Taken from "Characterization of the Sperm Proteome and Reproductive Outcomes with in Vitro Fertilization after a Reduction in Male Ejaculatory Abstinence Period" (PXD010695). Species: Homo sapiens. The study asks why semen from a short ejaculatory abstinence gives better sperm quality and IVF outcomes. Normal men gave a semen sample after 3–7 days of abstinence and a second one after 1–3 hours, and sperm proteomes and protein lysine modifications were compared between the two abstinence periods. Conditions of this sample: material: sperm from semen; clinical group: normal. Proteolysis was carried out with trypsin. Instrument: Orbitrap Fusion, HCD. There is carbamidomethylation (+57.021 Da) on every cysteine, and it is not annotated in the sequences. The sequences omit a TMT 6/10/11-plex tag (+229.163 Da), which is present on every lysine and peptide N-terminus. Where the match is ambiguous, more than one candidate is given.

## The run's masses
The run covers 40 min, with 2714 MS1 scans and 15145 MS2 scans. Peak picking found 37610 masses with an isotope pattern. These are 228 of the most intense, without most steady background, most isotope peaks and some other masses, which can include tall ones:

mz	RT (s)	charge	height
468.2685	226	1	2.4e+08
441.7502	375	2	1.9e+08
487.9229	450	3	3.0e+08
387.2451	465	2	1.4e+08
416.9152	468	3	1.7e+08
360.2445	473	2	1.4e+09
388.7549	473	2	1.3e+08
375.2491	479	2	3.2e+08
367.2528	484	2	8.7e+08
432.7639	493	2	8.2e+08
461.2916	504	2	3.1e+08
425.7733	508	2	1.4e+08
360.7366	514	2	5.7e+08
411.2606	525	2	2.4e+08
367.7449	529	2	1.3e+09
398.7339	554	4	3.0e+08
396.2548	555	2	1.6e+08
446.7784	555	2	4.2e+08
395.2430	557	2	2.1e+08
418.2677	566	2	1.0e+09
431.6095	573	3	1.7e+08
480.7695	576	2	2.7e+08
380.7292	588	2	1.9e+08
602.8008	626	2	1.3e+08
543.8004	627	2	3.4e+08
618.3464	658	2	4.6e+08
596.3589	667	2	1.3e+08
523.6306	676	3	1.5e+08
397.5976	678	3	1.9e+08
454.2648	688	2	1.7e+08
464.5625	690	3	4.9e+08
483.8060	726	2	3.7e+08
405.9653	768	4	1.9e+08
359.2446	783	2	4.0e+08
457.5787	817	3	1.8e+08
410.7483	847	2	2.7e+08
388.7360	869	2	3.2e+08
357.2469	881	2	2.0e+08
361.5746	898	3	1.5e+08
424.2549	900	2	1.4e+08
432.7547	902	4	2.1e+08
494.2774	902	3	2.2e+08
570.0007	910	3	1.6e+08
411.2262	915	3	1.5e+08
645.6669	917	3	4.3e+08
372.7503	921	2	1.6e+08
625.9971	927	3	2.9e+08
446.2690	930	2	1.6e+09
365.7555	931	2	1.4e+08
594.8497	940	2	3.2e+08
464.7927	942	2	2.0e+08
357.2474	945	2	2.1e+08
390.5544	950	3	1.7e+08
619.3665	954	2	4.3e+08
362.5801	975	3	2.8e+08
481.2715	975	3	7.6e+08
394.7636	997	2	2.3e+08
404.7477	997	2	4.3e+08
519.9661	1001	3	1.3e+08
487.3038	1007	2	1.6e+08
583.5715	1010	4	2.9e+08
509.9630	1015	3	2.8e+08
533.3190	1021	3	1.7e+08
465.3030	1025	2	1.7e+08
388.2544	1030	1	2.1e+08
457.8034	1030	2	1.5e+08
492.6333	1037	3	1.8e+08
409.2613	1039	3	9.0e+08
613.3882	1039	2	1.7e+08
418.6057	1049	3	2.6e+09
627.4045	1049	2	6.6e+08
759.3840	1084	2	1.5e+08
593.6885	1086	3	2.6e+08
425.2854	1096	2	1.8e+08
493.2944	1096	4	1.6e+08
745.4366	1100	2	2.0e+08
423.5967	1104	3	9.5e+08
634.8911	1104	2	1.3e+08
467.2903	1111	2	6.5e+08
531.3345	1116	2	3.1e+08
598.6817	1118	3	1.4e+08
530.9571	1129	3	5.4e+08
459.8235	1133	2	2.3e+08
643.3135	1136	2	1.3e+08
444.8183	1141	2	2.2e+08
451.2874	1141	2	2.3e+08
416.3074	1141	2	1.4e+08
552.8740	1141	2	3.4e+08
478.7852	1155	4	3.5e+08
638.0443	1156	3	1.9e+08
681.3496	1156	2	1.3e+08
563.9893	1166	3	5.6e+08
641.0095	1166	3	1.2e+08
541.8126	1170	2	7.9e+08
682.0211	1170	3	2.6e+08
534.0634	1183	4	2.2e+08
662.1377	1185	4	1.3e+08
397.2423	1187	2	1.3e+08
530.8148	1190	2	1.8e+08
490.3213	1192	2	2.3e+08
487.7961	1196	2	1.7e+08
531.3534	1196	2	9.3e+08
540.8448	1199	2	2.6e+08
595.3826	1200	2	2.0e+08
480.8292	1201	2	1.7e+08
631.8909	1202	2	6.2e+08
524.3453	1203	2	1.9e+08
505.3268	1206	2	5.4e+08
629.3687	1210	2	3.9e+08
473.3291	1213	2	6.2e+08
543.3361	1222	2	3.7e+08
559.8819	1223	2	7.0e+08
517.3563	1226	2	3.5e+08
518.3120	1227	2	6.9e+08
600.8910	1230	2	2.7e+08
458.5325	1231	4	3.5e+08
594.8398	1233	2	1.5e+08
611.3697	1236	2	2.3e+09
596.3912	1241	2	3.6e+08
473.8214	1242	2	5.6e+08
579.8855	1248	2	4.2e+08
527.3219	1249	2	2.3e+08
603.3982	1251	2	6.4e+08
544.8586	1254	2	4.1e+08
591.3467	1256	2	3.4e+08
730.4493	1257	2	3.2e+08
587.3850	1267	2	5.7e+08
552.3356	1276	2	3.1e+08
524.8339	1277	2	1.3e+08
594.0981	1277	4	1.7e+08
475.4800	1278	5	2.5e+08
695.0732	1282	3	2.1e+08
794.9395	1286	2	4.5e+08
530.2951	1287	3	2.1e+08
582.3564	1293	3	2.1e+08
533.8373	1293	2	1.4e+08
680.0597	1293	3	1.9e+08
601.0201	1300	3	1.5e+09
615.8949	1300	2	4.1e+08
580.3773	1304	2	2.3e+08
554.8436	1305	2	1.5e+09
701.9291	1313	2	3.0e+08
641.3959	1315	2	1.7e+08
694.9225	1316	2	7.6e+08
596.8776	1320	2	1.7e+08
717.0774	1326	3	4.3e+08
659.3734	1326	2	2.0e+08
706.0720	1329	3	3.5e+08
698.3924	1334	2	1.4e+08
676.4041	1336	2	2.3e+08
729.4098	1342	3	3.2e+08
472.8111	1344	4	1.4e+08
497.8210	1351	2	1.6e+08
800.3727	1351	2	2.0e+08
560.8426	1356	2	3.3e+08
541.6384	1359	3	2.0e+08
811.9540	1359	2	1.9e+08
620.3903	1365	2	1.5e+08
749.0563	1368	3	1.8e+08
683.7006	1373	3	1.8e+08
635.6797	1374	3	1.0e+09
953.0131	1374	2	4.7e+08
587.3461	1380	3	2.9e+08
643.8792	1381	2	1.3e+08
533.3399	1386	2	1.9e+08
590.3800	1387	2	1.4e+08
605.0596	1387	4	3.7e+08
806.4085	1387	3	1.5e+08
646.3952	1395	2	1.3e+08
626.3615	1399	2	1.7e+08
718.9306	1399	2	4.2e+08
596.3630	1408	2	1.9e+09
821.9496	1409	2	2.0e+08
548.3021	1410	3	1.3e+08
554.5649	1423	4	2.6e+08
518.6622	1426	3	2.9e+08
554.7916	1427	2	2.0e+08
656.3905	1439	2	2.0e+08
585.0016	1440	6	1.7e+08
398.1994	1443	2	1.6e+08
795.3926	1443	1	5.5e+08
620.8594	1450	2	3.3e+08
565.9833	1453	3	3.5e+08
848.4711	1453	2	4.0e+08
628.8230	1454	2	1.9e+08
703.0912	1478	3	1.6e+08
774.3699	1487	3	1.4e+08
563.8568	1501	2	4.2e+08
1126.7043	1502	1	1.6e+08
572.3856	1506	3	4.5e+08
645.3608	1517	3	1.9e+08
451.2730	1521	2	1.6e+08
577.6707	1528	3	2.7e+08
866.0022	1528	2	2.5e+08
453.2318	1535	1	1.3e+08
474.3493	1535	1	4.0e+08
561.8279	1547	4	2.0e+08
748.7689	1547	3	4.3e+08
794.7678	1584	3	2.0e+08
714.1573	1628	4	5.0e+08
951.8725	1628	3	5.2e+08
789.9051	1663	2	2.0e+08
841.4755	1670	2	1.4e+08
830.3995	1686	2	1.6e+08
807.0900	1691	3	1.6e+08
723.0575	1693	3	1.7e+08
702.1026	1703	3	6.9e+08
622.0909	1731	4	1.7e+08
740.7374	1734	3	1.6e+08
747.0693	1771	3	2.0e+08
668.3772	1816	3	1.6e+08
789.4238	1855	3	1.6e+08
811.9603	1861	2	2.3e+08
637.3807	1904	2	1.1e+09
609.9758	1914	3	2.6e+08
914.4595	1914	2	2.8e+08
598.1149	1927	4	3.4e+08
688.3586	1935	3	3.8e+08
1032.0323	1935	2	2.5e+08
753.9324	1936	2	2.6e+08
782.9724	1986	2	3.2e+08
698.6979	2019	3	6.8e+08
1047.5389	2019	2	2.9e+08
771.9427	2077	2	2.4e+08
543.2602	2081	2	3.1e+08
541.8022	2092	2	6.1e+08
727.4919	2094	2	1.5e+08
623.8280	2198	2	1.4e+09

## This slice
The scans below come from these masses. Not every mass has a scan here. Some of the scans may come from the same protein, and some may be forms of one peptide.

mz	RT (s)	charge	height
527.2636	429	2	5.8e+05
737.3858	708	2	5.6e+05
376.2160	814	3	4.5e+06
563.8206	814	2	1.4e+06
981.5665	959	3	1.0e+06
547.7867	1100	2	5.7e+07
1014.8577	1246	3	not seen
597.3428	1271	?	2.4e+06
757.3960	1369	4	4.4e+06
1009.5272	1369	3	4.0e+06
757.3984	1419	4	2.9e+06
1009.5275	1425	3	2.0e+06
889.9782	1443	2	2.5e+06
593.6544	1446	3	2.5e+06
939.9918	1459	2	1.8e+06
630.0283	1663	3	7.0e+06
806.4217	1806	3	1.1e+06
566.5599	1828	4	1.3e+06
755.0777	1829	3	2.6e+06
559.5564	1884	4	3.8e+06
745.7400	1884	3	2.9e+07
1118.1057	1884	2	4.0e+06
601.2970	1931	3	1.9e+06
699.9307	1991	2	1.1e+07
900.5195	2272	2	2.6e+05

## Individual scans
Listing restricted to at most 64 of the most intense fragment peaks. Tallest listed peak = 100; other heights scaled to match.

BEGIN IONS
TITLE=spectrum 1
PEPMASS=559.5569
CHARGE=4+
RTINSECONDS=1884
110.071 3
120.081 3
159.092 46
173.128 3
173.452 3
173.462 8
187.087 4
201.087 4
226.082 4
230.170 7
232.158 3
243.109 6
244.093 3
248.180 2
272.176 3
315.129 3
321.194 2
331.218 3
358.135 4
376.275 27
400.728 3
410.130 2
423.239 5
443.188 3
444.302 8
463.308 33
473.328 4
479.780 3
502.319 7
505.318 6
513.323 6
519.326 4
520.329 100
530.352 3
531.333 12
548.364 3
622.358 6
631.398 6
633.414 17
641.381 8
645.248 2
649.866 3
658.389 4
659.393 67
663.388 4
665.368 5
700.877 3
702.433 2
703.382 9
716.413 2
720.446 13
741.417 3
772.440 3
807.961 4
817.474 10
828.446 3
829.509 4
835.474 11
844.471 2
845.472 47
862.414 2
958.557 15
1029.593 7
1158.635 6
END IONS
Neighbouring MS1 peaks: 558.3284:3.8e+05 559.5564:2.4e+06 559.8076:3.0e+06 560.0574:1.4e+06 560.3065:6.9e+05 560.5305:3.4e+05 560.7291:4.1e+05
Explained peaks: {"y1 +K": 376.275, "y2 +S": 463.308, "y2++": 232.158, "y3 +G": 520.329, "y4 +L": 633.414, "y5 +S": 720.446, "y6 +D": 835.474, "b1 +T": 331.218, "b2 +L": 444.302, "b3 +S": 531.333, "b4 +Q": 659.393, "b5 +W": 845.472, "b6 +I": 958.557, "b7 +A": 1029.593, "b8 +E": 1158.635, "y3-H2O": 502.319, "y5-H2O": 702.433, "b3-H2O": 513.323, "b4-H2O": 641.381, "b5-NH3": 828.446, "a4": 631.398, "a5": 817.474, "int AE": 201.087, "int EN-H2O": 226.082, "int NQ": 243.109, "int EN": 244.093, "int AEN": 315.129, "int NQD": 358.135, "int AENQ": 443.188, "immonium W": 159.092, "tag ion": 230.170}
Likeliest peptide: TLSQWIAENQDSLGSK - almost certain

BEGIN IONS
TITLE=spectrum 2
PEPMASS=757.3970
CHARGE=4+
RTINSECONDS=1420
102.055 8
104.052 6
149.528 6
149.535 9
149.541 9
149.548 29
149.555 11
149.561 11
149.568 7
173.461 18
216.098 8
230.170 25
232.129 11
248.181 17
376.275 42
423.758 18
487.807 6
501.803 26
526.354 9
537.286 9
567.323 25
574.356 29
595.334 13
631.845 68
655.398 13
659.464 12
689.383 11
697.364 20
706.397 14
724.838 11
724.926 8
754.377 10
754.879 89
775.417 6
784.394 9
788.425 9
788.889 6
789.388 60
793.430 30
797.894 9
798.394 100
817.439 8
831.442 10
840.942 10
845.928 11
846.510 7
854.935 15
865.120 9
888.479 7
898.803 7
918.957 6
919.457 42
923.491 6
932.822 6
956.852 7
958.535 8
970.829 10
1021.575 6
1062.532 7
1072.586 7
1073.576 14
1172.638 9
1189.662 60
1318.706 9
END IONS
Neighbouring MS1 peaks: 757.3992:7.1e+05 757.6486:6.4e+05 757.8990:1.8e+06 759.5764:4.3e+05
Explained peaks: {"y2 +NV": 232.129, "y7": 1021.575, "y9 +PA": 1189.662, "y9++": 595.334, "y10 +E": 1318.706, "y17++": 1062.532, "b4": 846.510, "b4++": 423.758, "b6++ +GV": 501.803, "b7++ +M": 567.323, "b8++ +E": 631.845, "b9++ +M": 697.364, "b10++ +N[Deamidated]": 754.879, "b11++ +S": 798.394, "b12++ +I": 854.935, "b13++ +E": 919.457, "b16+++ +PAK": 788.425, "b17+++ +E": 831.442, "b18+++ +T": 865.120, "b19+++ +T": 898.803, "y9-NH3": 1172.638, "b11-H2O++": 789.388, "b12-H2O++": 845.928, "int TN": 216.098, "int PAK": 526.354, "int EPAK": 655.398, "immonium E": 102.055, "immonium M": 104.052, "tag ion": 230.170}
Likeliest peptide: SGKDGVMEMN[Deamidated]SIEPAKETTTNV - almost certain

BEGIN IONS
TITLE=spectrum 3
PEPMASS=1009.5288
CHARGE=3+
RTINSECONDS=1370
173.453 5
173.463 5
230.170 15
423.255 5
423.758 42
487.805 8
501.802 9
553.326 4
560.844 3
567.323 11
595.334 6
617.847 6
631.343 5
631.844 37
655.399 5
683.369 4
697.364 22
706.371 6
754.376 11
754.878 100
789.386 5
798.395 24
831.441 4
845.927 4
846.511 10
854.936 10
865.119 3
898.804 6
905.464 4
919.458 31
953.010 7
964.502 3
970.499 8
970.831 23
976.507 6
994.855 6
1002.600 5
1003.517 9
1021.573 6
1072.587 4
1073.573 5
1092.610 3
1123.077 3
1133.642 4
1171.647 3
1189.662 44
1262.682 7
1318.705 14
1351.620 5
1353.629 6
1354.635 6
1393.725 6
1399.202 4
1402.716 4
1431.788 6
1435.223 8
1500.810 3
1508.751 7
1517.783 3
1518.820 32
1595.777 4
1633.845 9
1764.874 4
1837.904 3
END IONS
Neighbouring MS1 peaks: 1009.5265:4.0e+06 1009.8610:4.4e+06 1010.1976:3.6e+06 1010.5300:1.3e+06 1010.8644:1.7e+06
Same neutral mass as scan 2, in a different charge state. The peaks in common include that scan's b10++, b11++, b12++, b13++, y7, y9, y9++ and y10.
Explained peaks: {"y7": 1021.573, "y8 +A": 1092.610, "y9 +P": 1189.662, "y9++": 595.334, "y10 +E": 1318.705, "y11 +I": 1431.788, "y12 +S": 1518.820, "y13 +N[Deamidated]": 1633.845, "y14 +M": 1764.874, "b4": 846.511, "b4++": 423.758, "b6 +GV": 1002.600, "b6++": 501.802, "b7 +M": 1133.642, "b7++": 567.323, "b8 +E": 1262.682, "b8++": 631.844, "b9 +M": 1393.725, "b9++": 697.364, "b10 +N[Deamidated]": 1508.751, "b10++": 754.878, "b11 +S": 1595.777, "b11++": 798.395, "b12++ +I": 854.936, "b13 +E": 1837.904, "b13++": 919.458, "y9-H2O": 1171.647, "y12-H2O": 1500.810, "b11-H2O++": 789.386, "b12-H2O++": 845.927, "int EPAK": 655.399, "tag ion": 230.170}
Likeliest peptide: SGKDGVMEMN[Deamidated]SIEPAKETTTNV - almost certain

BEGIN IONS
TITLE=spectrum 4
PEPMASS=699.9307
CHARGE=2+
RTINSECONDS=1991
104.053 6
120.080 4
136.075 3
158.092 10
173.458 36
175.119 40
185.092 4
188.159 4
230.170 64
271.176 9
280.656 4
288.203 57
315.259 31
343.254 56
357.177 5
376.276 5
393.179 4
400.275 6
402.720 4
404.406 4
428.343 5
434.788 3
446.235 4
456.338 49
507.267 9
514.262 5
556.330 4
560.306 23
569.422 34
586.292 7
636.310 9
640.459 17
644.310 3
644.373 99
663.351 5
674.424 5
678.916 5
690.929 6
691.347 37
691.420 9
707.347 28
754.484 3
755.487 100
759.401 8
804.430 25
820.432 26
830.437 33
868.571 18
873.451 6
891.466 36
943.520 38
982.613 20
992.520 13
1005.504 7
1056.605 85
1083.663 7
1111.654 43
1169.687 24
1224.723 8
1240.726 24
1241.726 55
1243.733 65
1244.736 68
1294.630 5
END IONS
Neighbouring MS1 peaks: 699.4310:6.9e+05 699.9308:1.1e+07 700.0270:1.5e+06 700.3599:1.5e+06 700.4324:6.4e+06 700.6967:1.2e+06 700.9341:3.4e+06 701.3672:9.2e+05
Explained peaks: {"y1 +R": 175.119, "y2 +L": 288.203, "y5 +LNE": 644.373, "y6 +D": 759.401, "y7 +A": 830.437, "y8 +I": 943.520, "y9 +L": 1056.605, "b1 +I": 343.254, "b2 +L": 456.338, "b3 +I": 569.422, "b4 +A": 640.459, "b5 +D": 755.487, "b6 +L": 868.571, "b7 +N": 982.613, "b8 +E": 1111.654, "y1-NH3": 158.092, "y2-NH3": 271.176, "y4-NH3": 514.262, "a1": 315.259, "a2": 428.343, "a8": 1083.663, "prec-H2O++": 690.929, "prec-NH3++": 691.420, "int LNE": 357.177, "tag ion": 230.170}
Likeliest peptide: ILIADLNELR - almost certain
Probable co-eluting peptide: AVCMLSNTTAIAEAWAR [z=3] - b2 400.275, b3 560.306, b4 691.347, b5 804.430, b6 891.466, b7 1005.504

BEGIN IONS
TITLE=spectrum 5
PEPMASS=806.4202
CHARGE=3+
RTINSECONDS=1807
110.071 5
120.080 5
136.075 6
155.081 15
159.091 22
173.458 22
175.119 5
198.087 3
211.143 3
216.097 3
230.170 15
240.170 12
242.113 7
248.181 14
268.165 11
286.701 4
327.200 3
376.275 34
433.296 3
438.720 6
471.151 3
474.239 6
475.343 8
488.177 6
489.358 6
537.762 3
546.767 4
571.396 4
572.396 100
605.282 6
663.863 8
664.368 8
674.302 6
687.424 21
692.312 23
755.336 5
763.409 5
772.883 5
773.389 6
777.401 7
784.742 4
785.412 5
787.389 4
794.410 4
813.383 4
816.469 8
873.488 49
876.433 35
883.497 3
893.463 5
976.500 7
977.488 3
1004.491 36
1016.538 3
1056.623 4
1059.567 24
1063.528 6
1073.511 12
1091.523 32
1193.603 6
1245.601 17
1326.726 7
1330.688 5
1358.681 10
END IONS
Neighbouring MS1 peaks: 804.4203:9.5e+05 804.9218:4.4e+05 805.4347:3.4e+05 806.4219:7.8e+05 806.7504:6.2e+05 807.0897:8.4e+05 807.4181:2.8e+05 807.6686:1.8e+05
Explained peaks: {"y1 +K": 376.275, "y2 +V": 475.343, "y3 +P": 572.396, "y3++": 286.701, "y4 +D": 687.424, "y5 +E": 816.469, "y6 +G": 873.488, "y7 +W": 1059.567, "y10 +PGI": 1326.726, "y10++": 663.863, "b2 +ED": 474.239, "b3 +M": 605.282, "b4 +S": 692.312, "b6 +LA": 876.433, "b7 +Q": 1004.491, "b8 +S": 1091.523, "b10 +PG": 1245.601, "b11 +I": 1358.681, "b4-H2O": 674.302, "b5-H2O": 787.389, "b8-H2O": 1073.511, "a7": 976.500, "a8": 1063.528, "a11": 1330.688, "int PG": 155.081, "int QS-H2O": 198.087, "int QS": 216.097, "int SPG": 242.113, "int PGI": 268.165, "int WGED": 488.177, "immonium W": 159.091, "tag ion": 230.170, "y10++ 13C": 664.368}
Likeliest peptide: EDMSLAQSPGIWGEDPVK - almost certain

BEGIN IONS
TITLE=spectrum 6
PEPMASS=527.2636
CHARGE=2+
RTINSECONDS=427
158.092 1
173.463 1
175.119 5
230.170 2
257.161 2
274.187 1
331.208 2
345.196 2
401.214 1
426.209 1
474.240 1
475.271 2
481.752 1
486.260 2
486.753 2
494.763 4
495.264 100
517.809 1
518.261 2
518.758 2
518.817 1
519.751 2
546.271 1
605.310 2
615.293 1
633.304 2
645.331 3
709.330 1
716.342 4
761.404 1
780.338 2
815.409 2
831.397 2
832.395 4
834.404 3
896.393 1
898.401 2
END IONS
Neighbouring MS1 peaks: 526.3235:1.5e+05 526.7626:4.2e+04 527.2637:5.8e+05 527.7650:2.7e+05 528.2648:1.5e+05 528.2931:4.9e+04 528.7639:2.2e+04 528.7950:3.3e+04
Explained peaks: {"y1 +R": 175.119, "y2 +V": 274.187, "y6": 709.330, "b1 +D": 345.196, "b3 +SN": 546.271, "b4 +S": 633.304, "b5 +M[Oxidation]": 780.338, "y1-NH3": 158.092, "y2-NH3": 257.161, "y6-CH4SO": 645.331, "b4-H2O": 615.293, "b5-CH4SO": 716.342, "b6-CH4SO": 815.409, "a4": 605.310, "prec-CH4SO++": 495.264, "prec-H2O++": 518.261, "tag ion": 230.170, "prec-H2O++ 13C": 518.758}
Likeliest peptide: DSNSM[Oxidation]VR - highly likely

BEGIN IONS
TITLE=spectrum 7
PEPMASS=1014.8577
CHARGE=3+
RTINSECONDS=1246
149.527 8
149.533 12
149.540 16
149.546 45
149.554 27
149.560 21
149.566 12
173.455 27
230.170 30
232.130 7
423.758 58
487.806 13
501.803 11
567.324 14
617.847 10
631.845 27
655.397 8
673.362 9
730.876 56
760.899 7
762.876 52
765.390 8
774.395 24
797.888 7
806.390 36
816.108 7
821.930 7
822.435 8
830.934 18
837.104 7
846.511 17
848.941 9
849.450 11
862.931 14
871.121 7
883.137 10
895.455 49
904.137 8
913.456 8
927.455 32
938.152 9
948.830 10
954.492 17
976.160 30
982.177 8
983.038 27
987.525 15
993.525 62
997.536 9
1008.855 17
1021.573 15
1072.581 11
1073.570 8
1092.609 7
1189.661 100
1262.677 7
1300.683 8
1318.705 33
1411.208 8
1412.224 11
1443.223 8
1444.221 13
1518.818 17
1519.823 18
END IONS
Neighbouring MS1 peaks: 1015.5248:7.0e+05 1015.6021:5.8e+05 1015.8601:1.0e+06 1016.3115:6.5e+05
Compared with scan 3, the neutral mass is about 15.99 Da heavier. Shared peaks include that scan's b7++, b8, b8++, y7, y8, y9, y10 and y12. Shifted by that mass, divided by the ion's charge: that scan's b10++ to 762.876, b11++ to 806.390, b12++ to 862.931, b13++ to 927.455.
Explained peaks: {"y2 +NV": 232.130, "y7": 1021.573, "y8 +A": 1092.609, "y9 +P": 1189.661, "y10 +E": 1318.705, "y12 +SI": 1518.818, "b4": 846.511, "b4++": 423.758, "b6++ +GV": 501.803, "b7++ +M": 567.324, "b8 +E": 1262.677, "b8++": 631.845, "b10++ +M[Oxidation]N[Deamidated]": 762.876, "b11++ +S": 806.390, "b12++ +I": 862.931, "b13++ +E": 927.455, "y10-H2O": 1300.683, "prec-CH4SO+++": 993.525, "prec-H2O+++": 1008.855, "int EPAK": 655.397, "tag ion": 230.170, "y12 13C": 1519.823}
Likeliest peptide: SGKDGVMEM[Oxidation]N[Deamidated]SIEPAKETTTNV - almost certain

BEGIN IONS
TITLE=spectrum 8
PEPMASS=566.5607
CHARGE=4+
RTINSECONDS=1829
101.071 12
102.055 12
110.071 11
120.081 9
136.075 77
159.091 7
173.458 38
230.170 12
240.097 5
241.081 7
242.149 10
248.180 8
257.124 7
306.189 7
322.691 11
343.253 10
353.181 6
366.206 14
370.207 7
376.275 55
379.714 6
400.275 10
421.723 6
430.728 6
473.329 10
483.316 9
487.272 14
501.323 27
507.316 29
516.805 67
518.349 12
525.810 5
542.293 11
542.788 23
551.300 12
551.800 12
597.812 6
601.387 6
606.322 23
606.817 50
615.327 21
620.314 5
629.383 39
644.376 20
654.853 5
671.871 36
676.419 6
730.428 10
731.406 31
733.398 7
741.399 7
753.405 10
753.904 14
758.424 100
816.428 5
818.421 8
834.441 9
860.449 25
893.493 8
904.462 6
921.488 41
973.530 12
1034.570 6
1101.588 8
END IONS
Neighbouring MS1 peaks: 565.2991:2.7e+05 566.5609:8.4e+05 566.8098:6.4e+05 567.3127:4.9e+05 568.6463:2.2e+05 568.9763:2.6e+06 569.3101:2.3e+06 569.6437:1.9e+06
Explained peaks: {"y1 +K": 376.275, "y2 +M": 507.316, "y3 +H": 644.376, "y3++": 322.691, "y4 +S": 731.406, "y4++": 366.206, "y5 +E": 860.449, "y5++": 430.728, "y6 +L": 973.530, "y6++": 487.272, "y7 +Q": 1101.588, "y7++": 551.300, "y8++ +Q": 615.327, "y9++ +L": 671.871, "y10++ +Y": 753.405, "b1 +L": 343.253, "b2 +G": 400.275, "b3 +T": 501.323, "b4 +Q": 629.383, "b5 +E": 758.424, "b6 +Y": 921.488, "b7 +L": 1034.570, "y5-H2O++": 421.723, "y7-H2O++": 542.293, "y7-NH3++": 542.788, "y8-H2O++": 606.322, "y8-NH3++": 606.817, "b3-H2O": 483.316, "b5-NH3": 741.399, "b6-NH3": 904.462, "a3": 473.329, "a4": 601.387, "a5": 730.428, "a6": 893.493, "int LQ": 242.149, "int QQ": 257.124, "int LQQ": 370.207, "immonium Q": 101.071, "immonium E": 102.055, "immonium H": 110.071, "immonium Y": 136.075, "tag ion": 230.170, "y7++ 13C": 551.800, "y10++ 13C": 753.904}
Likeliest peptide: LGTQEYLQQLESHMK - almost certain

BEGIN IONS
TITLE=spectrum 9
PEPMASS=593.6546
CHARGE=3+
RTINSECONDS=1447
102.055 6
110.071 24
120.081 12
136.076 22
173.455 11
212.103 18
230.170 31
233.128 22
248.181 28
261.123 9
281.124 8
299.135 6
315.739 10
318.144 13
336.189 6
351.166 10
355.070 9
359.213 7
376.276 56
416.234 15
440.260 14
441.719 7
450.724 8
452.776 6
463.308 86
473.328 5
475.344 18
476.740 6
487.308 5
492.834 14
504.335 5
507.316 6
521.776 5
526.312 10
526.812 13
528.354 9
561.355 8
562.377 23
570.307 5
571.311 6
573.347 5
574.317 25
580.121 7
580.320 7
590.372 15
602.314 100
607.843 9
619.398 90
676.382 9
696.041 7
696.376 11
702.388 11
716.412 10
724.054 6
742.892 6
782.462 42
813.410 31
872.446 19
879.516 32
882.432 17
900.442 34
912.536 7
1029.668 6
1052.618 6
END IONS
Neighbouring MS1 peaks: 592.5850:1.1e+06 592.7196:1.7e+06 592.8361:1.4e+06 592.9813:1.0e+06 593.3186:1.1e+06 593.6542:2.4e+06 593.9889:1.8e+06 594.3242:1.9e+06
Explained peaks: {"y1 +K": 376.276, "y2 +S": 463.308, "y3 +V": 562.377, "y4 +G": 619.398, "y5 +Y": 782.462, "y6 +P": 879.516, "y6++": 440.260, "b1 +E": 359.213, "b2 +G": 416.234, "b3 +W": 602.314, "b5 +PN": 813.410, "b6 +S": 900.442, "y9-H2O++": 580.320, "b6-H2O": 882.432, "a3": 574.317, "a6": 872.446, "int PN": 212.103, "int PY-CO": 233.128, "int PY": 261.123, "int PNS-H2O": 281.124, "int PNS": 299.135, "int PYG": 318.144, "immonium E": 102.055, "immonium Y": 136.076, "tag ion": 230.170}
Likeliest peptide: EGWPNSPYGVSK - almost certain

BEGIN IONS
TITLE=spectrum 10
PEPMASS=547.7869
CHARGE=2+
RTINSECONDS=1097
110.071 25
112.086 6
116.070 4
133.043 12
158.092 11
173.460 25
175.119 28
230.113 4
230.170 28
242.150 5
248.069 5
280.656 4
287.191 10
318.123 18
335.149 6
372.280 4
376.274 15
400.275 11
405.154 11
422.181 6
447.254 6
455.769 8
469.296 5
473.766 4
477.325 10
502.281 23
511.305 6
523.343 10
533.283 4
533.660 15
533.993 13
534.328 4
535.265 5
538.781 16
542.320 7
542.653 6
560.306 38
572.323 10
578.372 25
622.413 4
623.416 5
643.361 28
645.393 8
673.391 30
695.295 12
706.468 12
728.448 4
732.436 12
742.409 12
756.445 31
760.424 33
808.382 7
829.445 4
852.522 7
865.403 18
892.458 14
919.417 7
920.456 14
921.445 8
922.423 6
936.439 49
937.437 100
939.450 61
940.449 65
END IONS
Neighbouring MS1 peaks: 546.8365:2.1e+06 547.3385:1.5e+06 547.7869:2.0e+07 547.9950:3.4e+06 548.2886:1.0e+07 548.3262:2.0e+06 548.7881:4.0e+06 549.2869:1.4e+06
Explained peaks: {"y1 +R": 175.119, "y2 +C": 335.149, "y3 +S": 422.181, "y4 +L": 535.265, "y5 +C": 695.295, "y6 +L": 808.382, "b1 +G": 287.191, "b2 +L": 400.275, "b3 +C": 560.306, "b4 +L": 673.391, "b5 +S": 760.424, "b6 +C": 920.456, "y1-NH3": 158.092, "y2-NH3": 318.123, "y3-NH3": 405.154, "b5-H2O": 742.409, "a2": 372.280, "a4": 645.393, "a6": 892.458, "prec-H2O++": 538.781, "immonium R-NH3": 112.086, "immonium C(cam)": 133.043, "tag ion": 230.170}
Likeliest peptide: GLCLSCR - more likely than not; GICLSCR - less likely
The I/L forms fit the peaks equally well.

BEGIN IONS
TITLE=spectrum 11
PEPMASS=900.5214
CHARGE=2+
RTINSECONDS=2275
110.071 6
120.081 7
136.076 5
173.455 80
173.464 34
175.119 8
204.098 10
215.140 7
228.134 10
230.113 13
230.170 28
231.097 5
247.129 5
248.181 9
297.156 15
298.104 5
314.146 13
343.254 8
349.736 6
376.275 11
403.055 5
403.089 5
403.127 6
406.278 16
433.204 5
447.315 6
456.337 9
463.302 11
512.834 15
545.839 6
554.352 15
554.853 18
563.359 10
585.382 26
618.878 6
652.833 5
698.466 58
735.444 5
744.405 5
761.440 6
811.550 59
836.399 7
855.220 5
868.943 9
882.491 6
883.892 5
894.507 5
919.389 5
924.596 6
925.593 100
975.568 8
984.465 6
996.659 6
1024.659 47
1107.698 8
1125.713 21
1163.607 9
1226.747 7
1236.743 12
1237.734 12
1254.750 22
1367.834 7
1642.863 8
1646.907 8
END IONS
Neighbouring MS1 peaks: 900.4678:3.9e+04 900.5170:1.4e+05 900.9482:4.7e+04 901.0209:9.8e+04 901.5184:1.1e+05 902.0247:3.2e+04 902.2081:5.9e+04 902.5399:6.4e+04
Explained peaks: {"y2 +NA": 204.098, "y4 +TQ": 433.204, "b1 +I": 343.254, "b2 +I": 456.337, "b3 +E": 585.382, "b4 +L": 698.466, "b5 +L": 811.550, "b6 +N": 925.593, "b7 +V": 1024.659, "b8 +T": 1125.713, "b9 +E": 1254.750, "b10 +L": 1367.834, "y3-H2O": 314.146, "b8-H2O": 1107.698, "b9-H2O": 1236.743, "b9-NH3": 1237.734, "a7": 996.659, "a9": 1226.747, "int LT": 215.140, "int LN": 228.134, "int TQ": 230.113, "int TE": 231.097, "tag ion": 230.170}
Likeliest peptide: IIELLNVTELTQNA - almost certain

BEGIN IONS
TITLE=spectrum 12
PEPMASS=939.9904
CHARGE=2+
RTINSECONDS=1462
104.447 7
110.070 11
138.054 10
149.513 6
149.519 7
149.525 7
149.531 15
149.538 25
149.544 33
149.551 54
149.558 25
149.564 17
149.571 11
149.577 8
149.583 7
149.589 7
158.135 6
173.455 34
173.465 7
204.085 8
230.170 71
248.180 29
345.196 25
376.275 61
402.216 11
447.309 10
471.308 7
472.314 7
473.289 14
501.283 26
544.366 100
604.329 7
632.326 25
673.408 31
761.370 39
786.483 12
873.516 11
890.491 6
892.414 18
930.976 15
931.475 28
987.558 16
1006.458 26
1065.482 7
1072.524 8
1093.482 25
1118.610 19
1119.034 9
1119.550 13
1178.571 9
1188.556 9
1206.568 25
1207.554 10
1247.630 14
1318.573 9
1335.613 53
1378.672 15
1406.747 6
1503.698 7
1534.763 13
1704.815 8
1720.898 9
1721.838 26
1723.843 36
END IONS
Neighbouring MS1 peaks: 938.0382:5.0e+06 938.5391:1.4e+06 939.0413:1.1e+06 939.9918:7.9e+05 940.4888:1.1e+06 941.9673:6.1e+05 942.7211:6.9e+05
Explained peaks: {"y1 +K": 376.275, "y2 +A": 447.309, "y3 +P": 544.366, "y4 +E": 673.408, "y5 +I": 786.483, "y6 +S": 873.516, "y7 +N": 987.558, "y8 +M": 1118.610, "y9 +E": 1247.630, "y10 +M": 1378.672, "y12 +GV": 1534.763, "b1 +D": 345.196, "b2 +G": 402.216, "b3 +V": 501.283, "b4 +M": 632.326, "b5 +E": 761.370, "b6 +M": 892.414, "b7 +N": 1006.458, "b8 +S": 1093.482, "b9 +I": 1206.568, "b10 +E": 1335.613, "b12 +PA": 1503.698, "b9-H2O": 1188.556, "b10-NH3": 1318.573, "a3": 473.289, "a4": 604.329, "a8": 1065.482, "a9": 1178.571, "prec-H2O++": 930.976, "prec-NH3++": 931.475, "tag ion": 230.170}
Likeliest peptide: DGVMEMNSIEPAK - almost certain

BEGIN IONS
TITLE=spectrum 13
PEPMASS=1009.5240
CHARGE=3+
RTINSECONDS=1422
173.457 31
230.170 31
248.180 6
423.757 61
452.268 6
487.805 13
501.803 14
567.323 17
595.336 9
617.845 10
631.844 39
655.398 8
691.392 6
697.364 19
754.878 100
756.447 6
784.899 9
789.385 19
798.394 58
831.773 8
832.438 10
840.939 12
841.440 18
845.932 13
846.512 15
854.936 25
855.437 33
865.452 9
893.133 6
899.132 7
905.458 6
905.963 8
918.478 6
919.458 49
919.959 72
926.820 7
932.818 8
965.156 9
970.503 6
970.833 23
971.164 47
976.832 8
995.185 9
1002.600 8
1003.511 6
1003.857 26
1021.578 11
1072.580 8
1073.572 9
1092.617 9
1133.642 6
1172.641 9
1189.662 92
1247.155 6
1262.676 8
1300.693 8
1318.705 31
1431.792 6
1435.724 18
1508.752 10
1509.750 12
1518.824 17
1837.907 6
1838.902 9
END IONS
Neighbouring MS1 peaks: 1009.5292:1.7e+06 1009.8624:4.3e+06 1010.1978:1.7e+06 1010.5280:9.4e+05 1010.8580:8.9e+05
The same neutral mass as scan 2, at another charge and at about the same time. The peaks in common include that scan's b10++, b11++, b12++, b13++, y7, y9, y9++ and y10.
Explained peaks: {"y7": 1021.578, "y8 +A": 1092.617, "y9 +P": 1189.662, "y9++": 595.336, "y10 +E": 1318.705, "y11 +I": 1431.792, "y12 +S": 1518.824, "b4": 846.512, "b4++": 423.757, "b5++ +G": 452.268, "b6 +V": 1002.600, "b6++": 501.803, "b7 +M": 1133.642, "b7++": 567.323, "b8 +E": 1262.676, "b8++": 631.844, "b9++ +M": 697.364, "b10 +N[Deamidated]": 1508.752, "b10++": 754.878, "b11++ +S": 798.394, "b12++ +I": 854.936, "b13 +E": 1837.907, "b13++": 919.458, "b15++ +PA": 1003.511, "y9-NH3": 1172.641, "y10-H2O": 1300.693, "b11-H2O++": 789.385, "b12-H2O++": 845.932, "prec-NH3+++": 1003.857, "int EPAK": 655.398, "int PAKET": 756.447, "tag ion": 230.170, "b12++ 13C": 855.437, "b13++ 13C": 919.959, "b10 13C": 1509.750, "b13 13C": 1838.902}
Likeliest peptide: SGKDGVMEMN[Deamidated]SIEPAKETTTNV - almost certain

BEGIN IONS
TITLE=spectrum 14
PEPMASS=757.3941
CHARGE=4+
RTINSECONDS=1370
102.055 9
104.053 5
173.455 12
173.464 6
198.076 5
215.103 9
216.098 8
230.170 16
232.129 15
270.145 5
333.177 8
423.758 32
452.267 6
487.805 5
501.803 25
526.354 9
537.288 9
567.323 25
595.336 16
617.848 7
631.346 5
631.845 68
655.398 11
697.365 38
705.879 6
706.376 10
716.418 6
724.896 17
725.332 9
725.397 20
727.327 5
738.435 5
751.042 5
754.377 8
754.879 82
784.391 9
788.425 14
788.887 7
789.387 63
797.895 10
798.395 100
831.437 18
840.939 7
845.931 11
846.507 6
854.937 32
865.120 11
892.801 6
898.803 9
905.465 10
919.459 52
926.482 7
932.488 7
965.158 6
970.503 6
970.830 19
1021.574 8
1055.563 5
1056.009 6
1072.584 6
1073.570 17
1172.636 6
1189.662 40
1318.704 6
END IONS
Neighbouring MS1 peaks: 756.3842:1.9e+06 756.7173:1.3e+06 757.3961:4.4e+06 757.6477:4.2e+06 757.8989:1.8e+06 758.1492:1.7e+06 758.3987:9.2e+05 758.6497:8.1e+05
The same neutral mass as scan 13, at another charge. Recurring here: scan 13's b10++, b11++, b12++, b13++, y7, y9, y9++ and y10.
Explained peaks: {"y2 +NV": 232.129, "y3 +T": 333.177, "y7": 1021.574, "y9 +PA": 1189.662, "y9++": 595.336, "y10 +E": 1318.704, "b4": 846.507, "b4++": 423.758, "b5++ +G": 452.267, "b6++ +V": 501.803, "b7++ +M": 567.323, "b8++ +E": 631.845, "b9++ +M": 697.365, "b10++ +N[Deamidated]": 754.879, "b11++ +S": 798.395, "b12++ +I": 854.937, "b13++ +E": 919.459, "b16+++ +PAK": 788.425, "b17+++ +E": 831.437, "b18+++ +T": 865.120, "b19+++ +T": 898.803, "b20+++ +T": 932.488, "b21+++ +N": 970.503, "y2-NH3": 215.103, "y9-NH3": 1172.636, "b11-H2O++": 789.387, "b12-H2O++": 845.931, "int TN": 216.098, "int PAK": 526.354, "int EPAK": 655.398, "immonium E": 102.055, "immonium M": 104.053, "tag ion": 230.170, "b21+++ 13C": 970.830}
Likeliest peptide: SGKDGVMEMN[Deamidated]SIEPAKETTTNV - almost certain

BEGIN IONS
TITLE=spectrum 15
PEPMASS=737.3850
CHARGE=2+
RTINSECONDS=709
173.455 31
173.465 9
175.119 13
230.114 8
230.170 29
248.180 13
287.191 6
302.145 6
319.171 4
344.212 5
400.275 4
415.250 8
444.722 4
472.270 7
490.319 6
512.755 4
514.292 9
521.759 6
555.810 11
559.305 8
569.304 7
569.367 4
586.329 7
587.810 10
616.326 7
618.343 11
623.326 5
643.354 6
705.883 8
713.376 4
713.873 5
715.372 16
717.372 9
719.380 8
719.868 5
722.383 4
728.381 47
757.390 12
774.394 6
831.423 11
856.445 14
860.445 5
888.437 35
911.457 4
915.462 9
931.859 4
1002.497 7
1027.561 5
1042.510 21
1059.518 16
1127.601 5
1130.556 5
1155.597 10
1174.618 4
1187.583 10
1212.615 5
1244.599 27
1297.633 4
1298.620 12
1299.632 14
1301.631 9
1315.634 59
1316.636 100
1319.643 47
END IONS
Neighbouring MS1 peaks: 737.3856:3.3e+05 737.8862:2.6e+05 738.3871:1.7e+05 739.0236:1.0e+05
Explained peaks: {"y1 +R": 175.119, "y3 +GS": 319.171, "y6 +PGL": 586.329, "y7 +G": 643.354, "y9 +GG": 757.390, "y11 +GT": 915.462, "y12 +S": 1002.497, "y13 +G": 1059.518, "y14 +A": 1130.556, "y15 +G": 1187.583, "b1 +G": 287.191, "b2 +G": 344.212, "b3 +A": 415.250, "b4 +G": 472.270, "b5 +S": 559.305, "b6 +G": 616.326, "b7 +T": 717.372, "b8 +G": 774.394, "b9 +G": 831.423, "b10 +G": 888.437, "b12 +PG": 1042.510, "b13 +L": 1155.597, "b14 +G": 1212.615, "y3-NH3": 302.145, "y6-NH3": 569.304, "a10": 860.445, "a13": 1127.601, "prec-H2O++": 728.381, "tag ion": 230.170}
Likeliest peptide: GGAGSGTGGGPGLGSR - almost certain

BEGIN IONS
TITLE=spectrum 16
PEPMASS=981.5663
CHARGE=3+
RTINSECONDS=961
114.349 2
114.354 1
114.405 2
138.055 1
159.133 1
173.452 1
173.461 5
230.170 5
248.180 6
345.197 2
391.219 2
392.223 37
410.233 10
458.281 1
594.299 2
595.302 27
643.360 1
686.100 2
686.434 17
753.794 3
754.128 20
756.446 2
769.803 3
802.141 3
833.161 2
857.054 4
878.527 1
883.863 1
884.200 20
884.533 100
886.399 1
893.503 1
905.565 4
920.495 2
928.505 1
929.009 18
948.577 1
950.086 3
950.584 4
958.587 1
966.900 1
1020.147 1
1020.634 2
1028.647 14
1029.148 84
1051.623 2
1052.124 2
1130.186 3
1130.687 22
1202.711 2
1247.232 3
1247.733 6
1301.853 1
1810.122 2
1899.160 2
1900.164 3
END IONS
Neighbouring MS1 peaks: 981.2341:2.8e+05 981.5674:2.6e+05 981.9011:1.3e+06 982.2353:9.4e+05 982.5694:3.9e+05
Explained peaks: no ion series assigned
Likeliest peptide: unassigned

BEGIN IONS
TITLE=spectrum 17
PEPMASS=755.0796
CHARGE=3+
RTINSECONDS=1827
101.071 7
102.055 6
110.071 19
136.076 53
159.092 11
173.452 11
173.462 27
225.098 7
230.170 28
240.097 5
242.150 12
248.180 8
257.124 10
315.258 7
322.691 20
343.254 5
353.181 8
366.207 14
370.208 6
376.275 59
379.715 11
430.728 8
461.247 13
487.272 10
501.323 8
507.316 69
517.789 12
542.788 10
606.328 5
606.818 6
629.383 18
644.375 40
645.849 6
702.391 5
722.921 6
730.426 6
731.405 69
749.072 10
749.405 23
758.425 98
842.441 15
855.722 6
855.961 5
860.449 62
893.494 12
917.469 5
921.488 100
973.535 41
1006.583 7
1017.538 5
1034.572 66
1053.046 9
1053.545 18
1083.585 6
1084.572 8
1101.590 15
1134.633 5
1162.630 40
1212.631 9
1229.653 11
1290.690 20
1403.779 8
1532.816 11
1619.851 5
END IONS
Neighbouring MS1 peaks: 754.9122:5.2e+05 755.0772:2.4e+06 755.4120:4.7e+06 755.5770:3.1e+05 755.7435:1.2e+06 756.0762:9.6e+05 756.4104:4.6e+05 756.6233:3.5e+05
Same neutral mass as scan 8, at another charge and at about the same time. Shared peaks include scan 8's y3++, y4, y4++, y5, y5++, y6, y6++ and y7.
Explained peaks: {"y1 +K": 376.275, "y2 +M": 507.316, "y3 +H": 644.375, "y3++": 322.691, "y4 +S": 731.405, "y4++": 366.207, "y5 +E": 860.449, "y5++": 430.728, "y6 +L": 973.535, "y6++": 487.272, "y7 +Q": 1101.590, "y8 +Q": 1229.653, "b1 +L": 343.254, "b3 +GT": 501.323, "b4 +Q": 629.383, "b5 +E": 758.425, "b6 +Y": 921.488, "b7 +L": 1034.572, "b8 +Q": 1162.630, "b9 +Q": 1290.690, "b10 +L": 1403.779, "b11 +E": 1532.816, "b12 +S": 1619.851, "y5-H2O": 842.441, "y7-H2O": 1083.585, "y7-NH3": 1084.572, "y7-NH3++": 542.788, "y8-NH3": 1212.631, "y8-H2O++": 606.328, "y8-NH3++": 606.818, "b7-NH3": 1017.538, "a1": 315.258, "a5": 730.426, "a6": 893.494, "a7": 1006.583, "a8": 1134.633, "prec-H2O+++": 749.072, "prec-NH3+++": 749.405, "int SH": 225.098, "int LQ": 242.150, "int QQ": 257.124, "int LQQ": 370.208, "immonium Q": 101.071, "immonium E": 102.055, "immonium H": 110.071, "immonium Y": 136.076, "tag ion": 230.170}
Likeliest peptide: LGTQEYLQQLESHMK - almost certain

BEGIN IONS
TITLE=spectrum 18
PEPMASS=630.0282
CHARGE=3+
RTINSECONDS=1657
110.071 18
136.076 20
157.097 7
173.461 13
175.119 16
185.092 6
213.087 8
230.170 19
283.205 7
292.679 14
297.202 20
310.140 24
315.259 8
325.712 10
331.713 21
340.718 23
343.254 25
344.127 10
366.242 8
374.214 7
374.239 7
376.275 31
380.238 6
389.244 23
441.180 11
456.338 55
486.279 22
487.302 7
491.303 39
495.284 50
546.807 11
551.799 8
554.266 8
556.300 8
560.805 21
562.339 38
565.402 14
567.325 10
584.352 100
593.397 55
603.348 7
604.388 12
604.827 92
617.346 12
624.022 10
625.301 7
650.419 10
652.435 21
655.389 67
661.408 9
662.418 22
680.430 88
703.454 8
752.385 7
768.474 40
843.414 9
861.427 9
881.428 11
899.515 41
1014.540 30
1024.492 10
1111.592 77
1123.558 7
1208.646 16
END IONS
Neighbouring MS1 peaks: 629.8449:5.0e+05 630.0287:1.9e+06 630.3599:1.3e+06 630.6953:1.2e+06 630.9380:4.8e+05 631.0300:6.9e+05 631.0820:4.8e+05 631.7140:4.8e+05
Explained peaks: {"y1 +R": 175.119, "y3 +AQ": 374.214, "y4 +L": 487.302, "y5 +P": 584.352, "y5++": 292.679, "y6 +A": 655.389, "y7 +L": 768.474, "y8 +M": 899.515, "y9 +D": 1014.540, "y10 +P": 1111.592, "y10++": 556.300, "y11 +P": 1208.646, "y11++": 604.827, "b1 +L": 343.254, "b2 +L": 456.338, "b3 +H": 593.397, "b3++": 297.202, "b4 +S": 680.430, "b4++": 340.718, "b5++ +P": 389.244, "b7++ +PD": 495.284, "b8++ +M": 560.805, "b9++ +L": 617.346, "y5-NH3": 567.325, "b4-H2O": 662.418, "b4-H2O++": 331.713, "b5-H2O++": 380.238, "b7-H2O++": 486.279, "b8-H2O++": 551.799, "a1": 315.259, "a3": 565.402, "a4": 652.435, "prec-H2O+++": 624.022, "int SP-CO": 157.097, "int SP": 185.092, "int PD": 213.087, "int PPD": 310.140, "int PDM": 344.127, "int PPDM": 441.180, "int PPDML": 554.266, "int PPDMLA": 625.301, "immonium H": 110.071, "tag ion": 230.170}
Likeliest peptide: LLHSPPDMLAPLAQR - almost certain

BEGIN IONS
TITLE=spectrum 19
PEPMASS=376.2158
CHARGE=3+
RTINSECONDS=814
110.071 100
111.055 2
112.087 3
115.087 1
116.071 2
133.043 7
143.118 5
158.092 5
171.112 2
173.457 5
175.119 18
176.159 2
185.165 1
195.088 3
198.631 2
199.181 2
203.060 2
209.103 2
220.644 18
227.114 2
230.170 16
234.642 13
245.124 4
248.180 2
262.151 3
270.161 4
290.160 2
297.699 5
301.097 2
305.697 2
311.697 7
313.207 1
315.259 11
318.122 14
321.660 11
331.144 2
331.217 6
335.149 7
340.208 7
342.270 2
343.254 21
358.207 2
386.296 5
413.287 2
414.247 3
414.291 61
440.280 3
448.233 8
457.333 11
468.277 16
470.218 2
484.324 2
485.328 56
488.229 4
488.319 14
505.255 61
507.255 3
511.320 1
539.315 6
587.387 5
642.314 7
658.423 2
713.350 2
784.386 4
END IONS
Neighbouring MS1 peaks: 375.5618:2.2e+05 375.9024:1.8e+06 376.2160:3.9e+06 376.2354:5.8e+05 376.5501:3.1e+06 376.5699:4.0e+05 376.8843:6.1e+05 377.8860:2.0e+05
Explained peaks: {"y1 +R": 175.119, "y2 +C": 335.149, "y3 +L": 448.233, "y4 +G": 505.255, "y5 +H": 642.314, "y5++": 321.660, "y6 +A": 713.350, "y7 +A": 784.386, "b1 +I": 343.254, "b2 +A": 414.291, "b3 +A": 485.328, "b4++ +H": 311.697, "b5++ +G": 340.208, "y1-NH3": 158.092, "y2-NH3": 318.122, "y4-NH3": 488.229, "a1": 315.259, "a2": 386.296, "a3": 457.333, "int GL-CO": 143.118, "int GL": 171.112, "int HG": 195.088, "int AH": 209.103, "int GLC": 331.144, "immonium H": 110.071, "immonium R-NH3": 112.087, "immonium C(cam)": 133.043, "tag ion": 230.170}
Likeliest peptide: IAAHGLCR - almost certain

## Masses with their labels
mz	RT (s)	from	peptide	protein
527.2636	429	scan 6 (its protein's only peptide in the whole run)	DSNSM[Oxidation]VR	RSPH14 (rests on one peptide)
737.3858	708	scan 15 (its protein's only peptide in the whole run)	GGAGSGTGGGPGLGSR	TRAPPC14 (rests on one peptide)
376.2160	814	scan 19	IAAHGLCR	FAM91A1
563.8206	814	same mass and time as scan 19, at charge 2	IAAHGLCR	FAM91A1
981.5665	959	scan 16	unlabelled	-
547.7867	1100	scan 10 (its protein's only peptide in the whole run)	GLCLSCR (I or L uncertain)	LPL (or a close relative) (rests on one peptide)
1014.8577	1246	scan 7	SGKDGVMEM[Oxidation]N[Deamidated]SIEPAKETTTNV	SLC2A3
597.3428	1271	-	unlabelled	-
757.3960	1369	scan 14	SGKDGVMEMN[Deamidated]SIEPAKETTTNV	SLC2A3
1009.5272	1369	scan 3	SGKDGVMEMN[Deamidated]SIEPAKETTTNV	SLC2A3
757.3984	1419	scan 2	SGKDGVMEMN[Deamidated]SIEPAKETTTNV	SLC2A3
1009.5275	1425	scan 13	SGKDGVMEMN[Deamidated]SIEPAKETTTNV	SLC2A3
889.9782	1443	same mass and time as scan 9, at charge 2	EGWPNSPYGVSK	CBR3
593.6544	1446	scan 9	EGWPNSPYGVSK	CBR3
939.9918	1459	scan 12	DGVMEMNSIEPAK	SLC2A3
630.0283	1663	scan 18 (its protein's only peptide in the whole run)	LLHSPPDMLAPLAQR	ADGRG2 (rests on one peptide)
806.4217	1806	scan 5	EDMSLAQSPGIWGEDPVK	TSNAXIP1
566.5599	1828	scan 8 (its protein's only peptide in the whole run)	LGTQEYLQQLESHMK	EDC4 (rests on one peptide)
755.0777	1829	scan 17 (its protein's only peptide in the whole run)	LGTQEYLQQLESHMK	EDC4 (rests on one peptide)
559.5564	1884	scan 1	TLSQWIAENQDSLGSK	MPI
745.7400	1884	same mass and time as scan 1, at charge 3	TLSQWIAENQDSLGSK	MPI
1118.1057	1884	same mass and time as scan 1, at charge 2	TLSQWIAENQDSLGSK	MPI
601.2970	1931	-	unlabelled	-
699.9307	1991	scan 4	ILIADLNELR	TSNAXIP1
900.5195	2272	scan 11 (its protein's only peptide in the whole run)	IIELLNVTELTQNA	STAT1 (rests on one peptide)

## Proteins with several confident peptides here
- Scans 2, 3, 7, 12, 13 and 14: 2 peptides of Solute carrier family 2, facilitated glucose transporter member 3 (SLC2A3, P11169). These scans cover residues 475-496 of its 496 residues.
- Scans 4 and 5: 2 peptides of Translin-associated factor X-interacting protein 1 (TSNAXIP1, Q2TAA8). These scans cover residues 196-205 and 209-226 of its 658 residues.